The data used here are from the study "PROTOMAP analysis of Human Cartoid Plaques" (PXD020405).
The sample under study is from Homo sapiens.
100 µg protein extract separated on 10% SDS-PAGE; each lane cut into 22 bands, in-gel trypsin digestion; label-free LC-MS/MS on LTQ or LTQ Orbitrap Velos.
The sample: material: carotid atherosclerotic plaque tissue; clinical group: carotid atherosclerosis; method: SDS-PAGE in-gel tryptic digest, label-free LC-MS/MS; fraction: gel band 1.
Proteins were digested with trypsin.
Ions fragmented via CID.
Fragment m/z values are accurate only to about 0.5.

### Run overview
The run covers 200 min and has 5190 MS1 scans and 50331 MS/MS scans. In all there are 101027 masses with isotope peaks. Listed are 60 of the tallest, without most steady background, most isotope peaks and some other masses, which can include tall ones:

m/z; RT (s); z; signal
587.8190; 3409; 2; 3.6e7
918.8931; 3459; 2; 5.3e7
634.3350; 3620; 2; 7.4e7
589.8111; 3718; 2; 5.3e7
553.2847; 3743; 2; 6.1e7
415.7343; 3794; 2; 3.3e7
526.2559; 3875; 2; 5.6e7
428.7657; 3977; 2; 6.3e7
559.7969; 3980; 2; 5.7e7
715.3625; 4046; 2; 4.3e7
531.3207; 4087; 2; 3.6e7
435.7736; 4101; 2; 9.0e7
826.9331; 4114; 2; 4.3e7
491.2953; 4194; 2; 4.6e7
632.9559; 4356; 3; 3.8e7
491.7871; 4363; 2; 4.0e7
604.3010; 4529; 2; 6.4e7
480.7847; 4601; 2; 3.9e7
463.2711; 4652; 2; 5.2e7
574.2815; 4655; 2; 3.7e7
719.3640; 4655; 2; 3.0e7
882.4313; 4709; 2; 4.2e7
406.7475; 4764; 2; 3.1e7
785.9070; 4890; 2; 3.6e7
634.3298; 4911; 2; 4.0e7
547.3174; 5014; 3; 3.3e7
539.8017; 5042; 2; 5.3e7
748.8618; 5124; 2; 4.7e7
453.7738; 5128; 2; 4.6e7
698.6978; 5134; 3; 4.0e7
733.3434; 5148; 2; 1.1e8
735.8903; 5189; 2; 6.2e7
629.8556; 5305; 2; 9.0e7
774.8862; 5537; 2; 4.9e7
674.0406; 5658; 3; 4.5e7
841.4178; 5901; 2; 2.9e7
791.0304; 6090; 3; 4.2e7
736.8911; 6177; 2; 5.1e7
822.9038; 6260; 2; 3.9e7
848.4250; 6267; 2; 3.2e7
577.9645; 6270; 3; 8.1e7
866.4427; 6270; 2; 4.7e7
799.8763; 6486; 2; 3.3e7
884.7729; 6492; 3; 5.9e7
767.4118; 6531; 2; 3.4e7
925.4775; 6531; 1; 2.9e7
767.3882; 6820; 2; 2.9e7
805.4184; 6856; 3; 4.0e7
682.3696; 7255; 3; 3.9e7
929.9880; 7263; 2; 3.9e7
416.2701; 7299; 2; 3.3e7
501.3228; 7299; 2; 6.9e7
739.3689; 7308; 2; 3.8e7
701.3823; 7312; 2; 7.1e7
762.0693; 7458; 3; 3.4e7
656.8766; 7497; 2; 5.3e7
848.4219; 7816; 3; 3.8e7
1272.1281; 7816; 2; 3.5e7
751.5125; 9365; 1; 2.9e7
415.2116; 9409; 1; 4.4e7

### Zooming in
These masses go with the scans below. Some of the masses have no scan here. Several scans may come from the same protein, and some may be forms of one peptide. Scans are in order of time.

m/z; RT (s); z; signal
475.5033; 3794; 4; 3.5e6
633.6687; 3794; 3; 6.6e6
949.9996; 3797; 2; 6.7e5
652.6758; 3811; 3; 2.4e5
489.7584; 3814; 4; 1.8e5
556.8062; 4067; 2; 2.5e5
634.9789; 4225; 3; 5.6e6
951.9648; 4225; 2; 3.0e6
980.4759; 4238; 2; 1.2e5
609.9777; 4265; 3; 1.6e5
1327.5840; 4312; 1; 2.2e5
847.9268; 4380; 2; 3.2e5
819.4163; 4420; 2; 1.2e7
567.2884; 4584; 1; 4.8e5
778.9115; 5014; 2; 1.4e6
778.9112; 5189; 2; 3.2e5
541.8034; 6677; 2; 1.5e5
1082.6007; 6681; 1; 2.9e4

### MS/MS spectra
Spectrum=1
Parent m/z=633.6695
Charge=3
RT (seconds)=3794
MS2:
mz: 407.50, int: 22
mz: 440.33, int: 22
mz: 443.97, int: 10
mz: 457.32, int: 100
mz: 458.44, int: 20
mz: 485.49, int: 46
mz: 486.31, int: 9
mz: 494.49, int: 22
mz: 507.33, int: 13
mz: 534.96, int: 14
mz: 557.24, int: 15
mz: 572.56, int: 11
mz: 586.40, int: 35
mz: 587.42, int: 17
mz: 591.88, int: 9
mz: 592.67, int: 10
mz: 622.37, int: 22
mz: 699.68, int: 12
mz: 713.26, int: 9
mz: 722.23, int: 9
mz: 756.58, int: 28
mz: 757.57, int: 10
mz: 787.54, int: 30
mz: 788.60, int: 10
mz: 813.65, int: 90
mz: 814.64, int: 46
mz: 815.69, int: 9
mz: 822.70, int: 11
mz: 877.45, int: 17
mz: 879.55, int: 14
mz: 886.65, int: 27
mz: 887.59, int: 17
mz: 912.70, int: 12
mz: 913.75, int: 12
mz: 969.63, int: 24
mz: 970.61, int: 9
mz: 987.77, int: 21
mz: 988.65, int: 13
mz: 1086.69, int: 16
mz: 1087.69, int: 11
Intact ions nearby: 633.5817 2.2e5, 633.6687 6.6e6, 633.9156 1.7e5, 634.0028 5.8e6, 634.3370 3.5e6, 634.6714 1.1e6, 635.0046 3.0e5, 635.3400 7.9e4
Peak identities: 457.32 is y(4), 586.40 is y(5), 699.68 is y(6), 756.58 is y(7), 813.65 is y(8), 407.50 is y(8)²⁺, 912.70 is y(9), 507.33 is y(10)²⁺, 557.24 is y(11)²⁺, 822.70 is y(16)²⁺, 787.54 is b(7), 886.65 is b(8), 987.77 is b(9), 494.49 is b(9)²⁺, 1086.69 is b(10), 572.56 is b(11)²⁺, 722.23 is b(14)²⁺, 440.33 is y(4)-NH3, 969.63 is b(9)-H2O, 485.49 is b(9)-H2O²⁺, 534.96 is b(10)-H2O²⁺, 443.97 is b(8)²⁺ or y(13)³⁺, 458.44 is y(4) M+1, 587.42 is y(5) M+1, 757.57 is y(7) M+1, 788.60 is b(7) M+1, 814.64 is y(8) M+1, 887.59 is b(8) M+1, 970.61 is b(9)-H2O M+1, 988.65 is b(9) M+1, 1087.69 is b(10) M+1
Assignment: VRGEESEVTVGGLEPGRK
Est. probability: 0.99
From: Tenascin-X (TNXB, P22105)

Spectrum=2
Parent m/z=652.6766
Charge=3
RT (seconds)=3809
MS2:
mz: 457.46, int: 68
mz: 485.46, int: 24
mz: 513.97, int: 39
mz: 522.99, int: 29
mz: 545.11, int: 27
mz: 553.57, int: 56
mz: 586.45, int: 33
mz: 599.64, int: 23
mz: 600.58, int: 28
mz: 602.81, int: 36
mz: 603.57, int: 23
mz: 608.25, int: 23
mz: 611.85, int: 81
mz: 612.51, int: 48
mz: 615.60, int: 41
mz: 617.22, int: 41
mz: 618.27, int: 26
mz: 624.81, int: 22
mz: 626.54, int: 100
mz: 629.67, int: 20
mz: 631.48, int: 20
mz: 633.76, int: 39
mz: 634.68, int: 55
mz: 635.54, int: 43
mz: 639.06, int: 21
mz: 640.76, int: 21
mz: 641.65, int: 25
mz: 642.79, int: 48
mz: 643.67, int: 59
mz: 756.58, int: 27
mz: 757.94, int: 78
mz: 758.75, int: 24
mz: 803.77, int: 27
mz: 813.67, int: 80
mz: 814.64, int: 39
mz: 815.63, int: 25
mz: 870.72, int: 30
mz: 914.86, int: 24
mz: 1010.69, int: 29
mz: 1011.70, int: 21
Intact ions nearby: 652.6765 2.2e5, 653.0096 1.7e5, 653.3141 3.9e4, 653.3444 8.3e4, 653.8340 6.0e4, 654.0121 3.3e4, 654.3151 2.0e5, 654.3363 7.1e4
Peak identities: 457.46 is y(4), 586.45 is y(5), 756.58 is y(7), 813.67 is y(8), 757.94 is y(14)²⁺, 522.99 is b(9)²⁺, 629.67 is b(12)²⁺, 814.64 is y(8) M+1
Assignment: VRGEESE[Carbamidomethyl]VTVGGLEPGRK
Est. probability: 0.15
Not ruled out: VRGEE[Carbamidomethyl]SEVTVGGLEPGRK [0.15]; VRGEESEVTVGGLE[Carbamidomethyl]PGRK [0.10]
From: Tenascin-X (TNXB, P22105), if the peptide is right

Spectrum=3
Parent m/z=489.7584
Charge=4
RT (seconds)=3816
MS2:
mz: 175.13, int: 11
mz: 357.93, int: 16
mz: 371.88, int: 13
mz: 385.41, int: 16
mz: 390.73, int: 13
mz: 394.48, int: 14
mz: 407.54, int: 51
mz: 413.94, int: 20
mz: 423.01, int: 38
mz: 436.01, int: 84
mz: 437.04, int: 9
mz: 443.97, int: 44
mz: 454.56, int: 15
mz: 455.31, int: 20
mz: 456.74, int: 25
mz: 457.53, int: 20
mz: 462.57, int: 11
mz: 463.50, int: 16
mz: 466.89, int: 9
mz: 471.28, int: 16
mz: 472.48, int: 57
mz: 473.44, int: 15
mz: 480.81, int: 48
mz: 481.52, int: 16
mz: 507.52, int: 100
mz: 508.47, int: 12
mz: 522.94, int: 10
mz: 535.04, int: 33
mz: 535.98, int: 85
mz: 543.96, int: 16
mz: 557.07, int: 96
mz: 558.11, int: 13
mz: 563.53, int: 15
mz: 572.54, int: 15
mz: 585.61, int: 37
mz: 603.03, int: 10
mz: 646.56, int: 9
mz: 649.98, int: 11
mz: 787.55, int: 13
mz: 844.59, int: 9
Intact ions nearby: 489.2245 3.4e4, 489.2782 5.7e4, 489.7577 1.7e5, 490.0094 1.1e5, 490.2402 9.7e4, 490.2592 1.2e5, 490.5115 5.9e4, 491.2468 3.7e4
Peak identities: 407.54 is y(8)²⁺, 456.74 is y(9)²⁺, 507.52 is y(10)²⁺, 557.07 is y(11)²⁺, 371.88 is y(11)³⁺, 649.98 is y(12)²⁺, 423.01 is b(7)²⁺, 472.48 is b(8)²⁺, 522.94 is b(9)²⁺, 572.54 is b(10)²⁺
Assignment: VRGEESE[Carbamidomethyl]VTVGGLEPGRK
Est. probability: 0.10
Not ruled out: VRGEE[Carbamidomethyl]SEVTVGGLEPGRK [0.10]; VRGE[Carbamidomethyl]ESEVTVGGLEPGRK [0.10]; VRGEESEVTVGGLE[Carbamidomethyl]PGRK [0.05]
From: Tenascin-X (TNXB, P22105), if the peptide is right

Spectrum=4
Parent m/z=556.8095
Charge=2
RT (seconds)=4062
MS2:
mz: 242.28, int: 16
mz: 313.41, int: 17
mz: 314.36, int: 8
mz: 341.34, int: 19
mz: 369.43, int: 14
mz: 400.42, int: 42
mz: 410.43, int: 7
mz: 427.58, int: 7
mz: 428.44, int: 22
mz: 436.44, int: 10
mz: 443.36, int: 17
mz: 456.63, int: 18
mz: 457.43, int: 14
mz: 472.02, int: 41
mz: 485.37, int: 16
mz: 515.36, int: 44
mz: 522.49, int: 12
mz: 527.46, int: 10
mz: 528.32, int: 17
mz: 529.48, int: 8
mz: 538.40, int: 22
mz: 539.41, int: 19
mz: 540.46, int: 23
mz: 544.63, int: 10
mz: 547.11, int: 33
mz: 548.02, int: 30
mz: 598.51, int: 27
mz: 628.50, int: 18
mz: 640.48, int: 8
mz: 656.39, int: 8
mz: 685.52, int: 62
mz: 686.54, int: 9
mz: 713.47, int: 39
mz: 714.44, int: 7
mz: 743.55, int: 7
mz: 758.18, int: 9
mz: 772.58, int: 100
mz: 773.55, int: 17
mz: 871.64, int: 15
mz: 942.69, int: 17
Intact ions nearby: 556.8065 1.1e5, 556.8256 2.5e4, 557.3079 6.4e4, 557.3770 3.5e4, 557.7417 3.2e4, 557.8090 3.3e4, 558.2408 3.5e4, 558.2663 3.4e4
Peak identities: no ion series assigned
Assignment: no reliable match

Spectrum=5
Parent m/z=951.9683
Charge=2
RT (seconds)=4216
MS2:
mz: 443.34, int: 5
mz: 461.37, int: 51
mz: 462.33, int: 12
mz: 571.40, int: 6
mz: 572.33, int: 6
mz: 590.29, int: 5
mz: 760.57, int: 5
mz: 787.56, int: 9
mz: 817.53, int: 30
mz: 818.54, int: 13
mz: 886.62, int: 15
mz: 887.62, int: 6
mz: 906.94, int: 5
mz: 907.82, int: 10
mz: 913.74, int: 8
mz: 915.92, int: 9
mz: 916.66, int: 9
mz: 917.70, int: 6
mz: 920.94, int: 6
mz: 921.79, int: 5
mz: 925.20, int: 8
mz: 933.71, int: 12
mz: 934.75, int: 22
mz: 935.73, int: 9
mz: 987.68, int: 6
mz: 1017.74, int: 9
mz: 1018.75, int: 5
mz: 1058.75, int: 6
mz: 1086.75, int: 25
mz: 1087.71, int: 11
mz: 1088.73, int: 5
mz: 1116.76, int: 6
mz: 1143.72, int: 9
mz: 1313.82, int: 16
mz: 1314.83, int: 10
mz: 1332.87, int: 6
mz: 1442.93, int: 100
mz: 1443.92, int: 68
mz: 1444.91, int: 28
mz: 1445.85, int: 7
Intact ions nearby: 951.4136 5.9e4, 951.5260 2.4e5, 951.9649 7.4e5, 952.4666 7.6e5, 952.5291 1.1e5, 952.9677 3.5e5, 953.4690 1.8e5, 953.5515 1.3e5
Peak identities: 461.37 is y(4), 590.29 is y(5), 760.57 is y(7), 817.53 is y(8), 916.66 is y(9), 1017.74 is y(10), 1116.76 is y(11), 1332.87 is y(13), 571.40 is b(5), 787.56 is b(7), 886.62 is b(8), 987.68 is b(9), 1086.75 is b(10), 1143.72 is b(11), 1313.82 is b(13), 1442.93 is b(14), 443.34 is y(4)-H2O, 1058.75 is a(10), 462.33 is y(4) M+1, 818.54 is y(8) M+1, 887.62 is b(8) M+1, 917.70 is y(9) M+1, 1018.75 is y(10) M+1, 1087.71 is b(10) M+1, 1443.92 is b(14) M+1
Assignment: VRGEESEVTVGGLEPGC[Carbamidomethyl]K
Est. probability: 0.90
From: Tenascin-X (TNXB, P22105)

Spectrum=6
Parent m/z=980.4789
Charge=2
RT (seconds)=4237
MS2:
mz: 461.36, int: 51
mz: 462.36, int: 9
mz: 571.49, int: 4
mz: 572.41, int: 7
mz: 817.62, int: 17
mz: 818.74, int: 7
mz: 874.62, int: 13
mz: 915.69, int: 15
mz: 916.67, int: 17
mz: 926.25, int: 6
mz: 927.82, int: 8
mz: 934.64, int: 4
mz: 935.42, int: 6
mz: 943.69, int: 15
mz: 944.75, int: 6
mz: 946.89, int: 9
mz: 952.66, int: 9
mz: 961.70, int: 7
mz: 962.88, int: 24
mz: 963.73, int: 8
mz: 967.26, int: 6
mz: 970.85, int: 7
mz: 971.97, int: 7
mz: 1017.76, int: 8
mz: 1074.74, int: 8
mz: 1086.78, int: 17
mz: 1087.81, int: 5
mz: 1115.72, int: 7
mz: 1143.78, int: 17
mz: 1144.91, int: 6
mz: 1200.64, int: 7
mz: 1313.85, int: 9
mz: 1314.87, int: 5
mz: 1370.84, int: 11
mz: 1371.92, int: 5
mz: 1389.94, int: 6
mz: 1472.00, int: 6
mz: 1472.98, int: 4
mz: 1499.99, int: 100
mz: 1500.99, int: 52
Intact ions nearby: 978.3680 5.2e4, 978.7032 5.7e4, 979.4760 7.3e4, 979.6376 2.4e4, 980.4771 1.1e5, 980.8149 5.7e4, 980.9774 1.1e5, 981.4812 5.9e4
Peak identities: 461.36 is y(4), 817.62 is y(8), 916.67 is y(9), 1017.76 is y(10), 1389.94 is y(13), 571.49 is b(5), 943.69 is b(8), 1143.78 is b(10), 1200.64 is b(11), 1370.84 is b(13), 1499.99 is b(14), 572.41 is y(5)-H2O, 915.69 is a(8), 1115.72 is a(10), 1472.00 is a(14), 462.36 is y(4) M+1, 818.74 is y(8) M+1, 944.75 is b(8) M+1, 1144.91 is b(10) M+1, 1500.99 is b(14) M+1
Assignment: VRGEESE[Carbamidomethyl]VTVGGLEPGC[Carbamidomethyl]K
Est. probability: 0.30
From: Tenascin-X (TNXB, P22105), if the peptide is right

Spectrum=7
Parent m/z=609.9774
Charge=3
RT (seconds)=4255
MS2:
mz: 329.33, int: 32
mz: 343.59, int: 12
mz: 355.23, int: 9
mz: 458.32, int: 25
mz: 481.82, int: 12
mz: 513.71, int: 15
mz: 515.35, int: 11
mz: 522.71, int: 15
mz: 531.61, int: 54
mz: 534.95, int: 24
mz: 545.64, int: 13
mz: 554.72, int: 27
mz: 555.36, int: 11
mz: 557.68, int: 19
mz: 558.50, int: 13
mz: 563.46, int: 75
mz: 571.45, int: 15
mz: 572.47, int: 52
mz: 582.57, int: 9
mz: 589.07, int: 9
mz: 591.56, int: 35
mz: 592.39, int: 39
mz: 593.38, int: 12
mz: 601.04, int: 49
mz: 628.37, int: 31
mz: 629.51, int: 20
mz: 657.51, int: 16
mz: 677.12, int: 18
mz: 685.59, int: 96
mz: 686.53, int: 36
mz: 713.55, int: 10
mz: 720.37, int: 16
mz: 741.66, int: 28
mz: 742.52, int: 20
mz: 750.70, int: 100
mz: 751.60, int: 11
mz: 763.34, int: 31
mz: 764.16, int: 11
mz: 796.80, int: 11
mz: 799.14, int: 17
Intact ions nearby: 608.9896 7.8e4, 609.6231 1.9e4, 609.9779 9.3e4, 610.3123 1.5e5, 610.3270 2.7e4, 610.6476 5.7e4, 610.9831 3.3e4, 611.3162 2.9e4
Peak identities: 329.33 is y(3), 458.32 is y(4), 571.45 is y(5), 685.59 is y(7), 557.68 is y(11)²⁺, 572.47 is b(10)²⁺, 750.70 is b(14)²⁺, 799.14 is b(15)²⁺, 677.12 is b(13)-H2O²⁺, 601.04 is y(12)²⁺ or b(11)²⁺, 628.37 is b(5) or y(6), 686.53 is y(7) M+1
Assignment: [Carbamidomethyl]-VRGEESEVTVGGLEPGR
Est. probability: 0.20
Not ruled out: VRGEESE[Carbamidomethyl]VTVGGLEPGR [0.20]; VRGEE[Carbamidomethyl]SEVTVGGLEPGR [0.15]; VRGE[Carbamidomethyl]ESEVTVGGLEPGR [0.15]
From: Tenascin-X (TNXB, P22105), if the peptide is right

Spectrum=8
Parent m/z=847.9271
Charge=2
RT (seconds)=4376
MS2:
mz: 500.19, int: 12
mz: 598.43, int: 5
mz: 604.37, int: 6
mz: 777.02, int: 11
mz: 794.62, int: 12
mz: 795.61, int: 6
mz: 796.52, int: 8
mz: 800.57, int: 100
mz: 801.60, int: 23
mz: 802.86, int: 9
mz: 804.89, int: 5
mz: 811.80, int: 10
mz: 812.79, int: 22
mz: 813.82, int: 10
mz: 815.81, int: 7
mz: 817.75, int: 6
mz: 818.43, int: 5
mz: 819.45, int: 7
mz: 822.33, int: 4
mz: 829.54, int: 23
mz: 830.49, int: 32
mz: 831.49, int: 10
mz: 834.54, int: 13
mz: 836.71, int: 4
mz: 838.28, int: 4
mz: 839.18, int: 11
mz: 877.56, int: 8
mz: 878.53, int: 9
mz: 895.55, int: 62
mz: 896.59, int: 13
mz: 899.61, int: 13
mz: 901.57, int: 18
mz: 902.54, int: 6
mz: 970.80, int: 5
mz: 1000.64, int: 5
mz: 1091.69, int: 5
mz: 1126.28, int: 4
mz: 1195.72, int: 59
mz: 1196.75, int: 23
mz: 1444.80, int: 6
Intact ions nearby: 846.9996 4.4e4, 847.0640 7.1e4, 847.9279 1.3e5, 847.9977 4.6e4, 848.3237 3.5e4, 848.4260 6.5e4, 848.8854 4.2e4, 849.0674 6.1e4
Peak identities: 604.37 is y(5), 800.57 is y(7), 899.61 is y(8), 1195.72 is y(11), 598.43 is y(11)²⁺, 500.19 is b(5), 796.52 is b(8), 895.55 is b(9), 1091.69 is b(11), 877.56 is b(9)-H2O, 878.53 is b(9)-NH3, 839.18 is prec-H2O²⁺, 801.60 is y(7) M+1, 896.59 is b(9) M+1, 1196.75 is y(11) M+1
Assignment: DAQGQPQAVPVSGD[Carbamidomethyl]LR
Est. probability: 0.35
From: Tenascin-X (TNXB, P22105), if the peptide is right

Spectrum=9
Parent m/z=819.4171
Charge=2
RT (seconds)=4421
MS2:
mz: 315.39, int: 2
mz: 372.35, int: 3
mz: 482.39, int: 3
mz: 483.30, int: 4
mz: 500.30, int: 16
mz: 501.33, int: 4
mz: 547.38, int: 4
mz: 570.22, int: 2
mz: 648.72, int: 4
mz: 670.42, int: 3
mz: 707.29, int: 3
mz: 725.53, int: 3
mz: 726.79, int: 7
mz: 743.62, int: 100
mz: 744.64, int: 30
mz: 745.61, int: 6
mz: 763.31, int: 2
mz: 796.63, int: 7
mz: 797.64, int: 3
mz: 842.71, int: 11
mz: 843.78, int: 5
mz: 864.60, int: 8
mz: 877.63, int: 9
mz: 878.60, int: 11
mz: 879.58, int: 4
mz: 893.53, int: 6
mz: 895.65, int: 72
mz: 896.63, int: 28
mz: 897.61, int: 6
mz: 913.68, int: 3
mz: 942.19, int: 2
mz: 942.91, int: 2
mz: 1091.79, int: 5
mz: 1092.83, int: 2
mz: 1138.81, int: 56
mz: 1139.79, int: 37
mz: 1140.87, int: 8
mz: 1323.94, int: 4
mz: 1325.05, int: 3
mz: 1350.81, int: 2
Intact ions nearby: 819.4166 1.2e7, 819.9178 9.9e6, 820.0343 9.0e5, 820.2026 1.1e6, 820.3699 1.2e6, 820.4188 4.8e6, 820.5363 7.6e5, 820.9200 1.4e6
Peak identities: 547.38 is y(5), 743.62 is y(7), 842.71 is y(8), 913.68 is y(9), 1138.81 is y(11), 1323.94 is y(13), 726.79 is y(14)²⁺, 315.39 is b(3), 372.35 is b(4), 500.30 is b(5), 725.53 is b(7), 796.63 is b(8), 895.65 is b(9), 1091.79 is b(11), 1350.81 is b(14), 482.39 is b(5)-H2O, 483.30 is b(5)-NH3, 877.63 is b(9)-H2O, 878.60 is b(9)-NH3, 501.33 is b(5) M+1, 744.64 is y(7) M+1, 797.64 is b(8) M+1, 843.78 is y(8) M+1, 879.58 is b(9)-NH3 M+1, 1092.83 is b(11) M+1, 1139.79 is y(11) M+1, 1325.05 is y(13) M+1
Assignment: DAQGQPQAVPVSGDLR
Est. probability: 0.99
From: Tenascin-X (TNXB, P22105)

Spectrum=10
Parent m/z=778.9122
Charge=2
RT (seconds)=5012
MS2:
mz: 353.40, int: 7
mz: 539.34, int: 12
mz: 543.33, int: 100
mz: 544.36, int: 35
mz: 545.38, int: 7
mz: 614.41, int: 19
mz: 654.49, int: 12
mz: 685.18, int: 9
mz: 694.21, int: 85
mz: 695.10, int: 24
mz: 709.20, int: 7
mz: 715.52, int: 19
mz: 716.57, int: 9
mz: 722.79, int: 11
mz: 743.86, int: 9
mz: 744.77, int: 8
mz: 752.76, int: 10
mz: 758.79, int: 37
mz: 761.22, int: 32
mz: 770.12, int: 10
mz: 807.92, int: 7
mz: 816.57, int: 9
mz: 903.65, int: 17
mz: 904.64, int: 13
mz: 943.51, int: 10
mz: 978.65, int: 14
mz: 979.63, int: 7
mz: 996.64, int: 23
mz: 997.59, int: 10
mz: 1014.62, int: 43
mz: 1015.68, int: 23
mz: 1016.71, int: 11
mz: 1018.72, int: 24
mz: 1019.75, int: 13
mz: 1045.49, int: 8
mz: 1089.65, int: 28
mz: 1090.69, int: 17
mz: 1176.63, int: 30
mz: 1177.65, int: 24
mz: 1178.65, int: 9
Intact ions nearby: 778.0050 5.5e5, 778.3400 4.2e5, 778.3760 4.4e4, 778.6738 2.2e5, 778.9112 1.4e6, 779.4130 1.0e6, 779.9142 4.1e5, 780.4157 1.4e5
Peak identities: 543.33 is y(4), 614.41 is y(5), 715.52 is y(6), 816.57 is y(7), 903.65 is y(8), 1018.72 is y(9), 1089.65 is y(10), 1176.63 is y(11), 694.21 is y(13)²⁺, 539.34 is b(6), 654.49 is b(7), 943.51 is b(10), 1014.62 is b(11), 996.64 is b(11)-H2O, 353.40 is a(4), 770.12 is prec-H2O²⁺, 544.36 is y(4) M+1, 716.57 is y(6) M+1, 997.59 is b(11)-H2O M+1, 1015.68 is b(11) M+1, 1019.75 is y(9) M+1, 1090.69 is y(10) M+1, 1177.65 is y(11) M+1
Assignment: LGPISADSTTAPLE[Carbamidomethyl]K
Est. probability: 0.70
From: Tenascin-X (TNXB, P22105), if the peptide is right

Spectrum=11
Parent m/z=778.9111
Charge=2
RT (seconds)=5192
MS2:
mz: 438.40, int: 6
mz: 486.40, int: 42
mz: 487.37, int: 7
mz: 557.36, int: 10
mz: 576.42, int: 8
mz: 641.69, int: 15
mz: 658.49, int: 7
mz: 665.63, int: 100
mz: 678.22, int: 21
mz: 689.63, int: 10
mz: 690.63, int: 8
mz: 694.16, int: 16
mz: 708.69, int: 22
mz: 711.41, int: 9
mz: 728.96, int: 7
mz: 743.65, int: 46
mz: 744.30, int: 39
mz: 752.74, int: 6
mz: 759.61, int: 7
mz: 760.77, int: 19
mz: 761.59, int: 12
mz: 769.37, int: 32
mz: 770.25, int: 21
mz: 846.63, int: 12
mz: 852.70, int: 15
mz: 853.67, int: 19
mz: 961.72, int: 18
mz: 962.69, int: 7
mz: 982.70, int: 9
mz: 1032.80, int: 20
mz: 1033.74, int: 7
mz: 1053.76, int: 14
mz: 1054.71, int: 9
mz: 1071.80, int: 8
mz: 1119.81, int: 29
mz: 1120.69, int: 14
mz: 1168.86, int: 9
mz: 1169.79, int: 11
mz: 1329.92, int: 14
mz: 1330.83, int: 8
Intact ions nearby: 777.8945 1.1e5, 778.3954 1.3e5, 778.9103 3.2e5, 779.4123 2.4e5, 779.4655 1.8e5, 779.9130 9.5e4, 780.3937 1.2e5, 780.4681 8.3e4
Peak identities: 486.40 is y(4), 557.36 is y(5), 658.49 is y(6), 759.61 is y(7), 846.63 is y(8), 961.72 is y(9), 1032.80 is y(10), 1119.81 is y(11), 1329.92 is y(13), 665.63 is y(13)²⁺, 694.16 is y(14)²⁺, 438.40 is b(4), 711.41 is b(7), 1071.80 is b(11), 1168.86 is b(12), 982.70 is b(10)-H2O, 1053.76 is b(11)-H2O, 487.37 is y(4) M+1, 962.69 is y(9) M+1, 1033.74 is y(10) M+1, 1054.71 is b(11)-H2O M+1, 1120.69 is y(11) M+1, 1330.83 is y(13) M+1
Assignment: [Carbamidomethyl]-LGPISADSTTAPLEK
Est. probability: 0.85
From: Tenascin-X (TNXB, P22105)

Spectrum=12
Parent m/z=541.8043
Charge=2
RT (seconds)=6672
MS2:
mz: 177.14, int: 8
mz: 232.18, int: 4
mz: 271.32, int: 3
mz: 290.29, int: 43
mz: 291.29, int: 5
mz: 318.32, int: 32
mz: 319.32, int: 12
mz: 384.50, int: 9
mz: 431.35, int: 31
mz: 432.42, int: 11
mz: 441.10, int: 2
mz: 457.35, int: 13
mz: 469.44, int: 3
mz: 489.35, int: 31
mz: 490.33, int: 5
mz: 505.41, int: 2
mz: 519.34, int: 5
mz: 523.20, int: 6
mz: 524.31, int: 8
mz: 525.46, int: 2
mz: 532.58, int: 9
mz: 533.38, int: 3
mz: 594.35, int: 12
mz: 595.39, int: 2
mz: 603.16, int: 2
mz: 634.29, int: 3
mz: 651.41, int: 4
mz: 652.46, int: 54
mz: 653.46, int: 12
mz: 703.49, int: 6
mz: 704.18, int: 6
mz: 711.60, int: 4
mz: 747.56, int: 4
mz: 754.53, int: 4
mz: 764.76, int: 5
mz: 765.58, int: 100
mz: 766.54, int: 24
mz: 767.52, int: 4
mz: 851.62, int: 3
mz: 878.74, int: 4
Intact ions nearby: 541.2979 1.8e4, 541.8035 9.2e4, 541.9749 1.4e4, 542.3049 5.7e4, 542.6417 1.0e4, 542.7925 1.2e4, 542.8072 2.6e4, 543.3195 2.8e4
Peak identities: 232.18 is y(2), 319.32 is y(3), 432.42 is y(4), 489.35 is y(5), 652.46 is y(6), 765.58 is y(7), 878.74 is y(8), 318.32 is b(2), 431.35 is b(3), 594.35 is b(4), 651.41 is b(5), 851.62 is b(7), 177.14 is a(1), 290.29 is a(2), 532.58 is prec-H2O²⁺, 490.33 is y(5) M+1, 595.39 is b(4) M+1, 653.46 is y(6) M+1, 766.54 is y(7) M+1
Assignment: [Carbamidomethyl]-FLLYGLSGR
Est. probability: 0.85
From: Tenascin-X (TNXB, P22105)

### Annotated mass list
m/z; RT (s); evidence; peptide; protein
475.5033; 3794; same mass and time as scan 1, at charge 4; VRGEESEVTVGGLEPGRK; TNXB
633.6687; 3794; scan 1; VRGEESEVTVGGLEPGRK; TNXB
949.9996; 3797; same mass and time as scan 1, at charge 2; VRGEESEVTVGGLEPGRK; TNXB
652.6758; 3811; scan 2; VRGEESE[Carbamidomethyl]VTVGGLEPGRK (only a guess); TNXB, if the peptide is right
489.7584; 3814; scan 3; VRGEESE[Carbamidomethyl]VTVGGLEPGRK (only a guess); TNXB, if the peptide is right
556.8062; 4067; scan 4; unassigned; -
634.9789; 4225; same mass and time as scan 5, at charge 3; VRGEESEVTVGGLEPGC[Carbamidomethyl]K; TNXB
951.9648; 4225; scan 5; VRGEESEVTVGGLEPGC[Carbamidomethyl]K; TNXB
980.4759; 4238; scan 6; VRGEESE[Carbamidomethyl]VTVGGLEPGC[Carbamidomethyl]K (only a guess); TNXB, if the peptide is right
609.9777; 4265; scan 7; [Carbamidomethyl]-VRGEESEVTVGGLEPGR (only a guess); TNXB, if the peptide is right
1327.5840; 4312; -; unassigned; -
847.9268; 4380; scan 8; DAQGQPQAVPVSGD[Carbamidomethyl]LR (only a guess); TNXB, if the peptide is right
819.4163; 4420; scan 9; DAQGQPQAVPVSGDLR; TNXB
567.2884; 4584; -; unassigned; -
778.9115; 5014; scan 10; LGPISADSTTAPLE[Carbamidomethyl]K (uncertain); TNXB, if the peptide is right
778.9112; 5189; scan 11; [Carbamidomethyl]-LGPISADSTTAPLEK; TNXB
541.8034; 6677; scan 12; [Carbamidomethyl]-FLLYGLSGR; TNXB
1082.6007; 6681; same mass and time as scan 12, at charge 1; [Carbamidomethyl]-FLLYGLSGR; TNXB

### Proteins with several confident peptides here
- Scans 1, 5, 9, 11 and 12: 5 peptides of Tenascin-X (TNXB, P22105). These scans cover residues 2782-2799, 2998-3015, 3298-3313, 3421-3429 and 3432-3446 of its 4244 residues. Scans 2, 3, 6, 7, 8 and 10 may belong here too.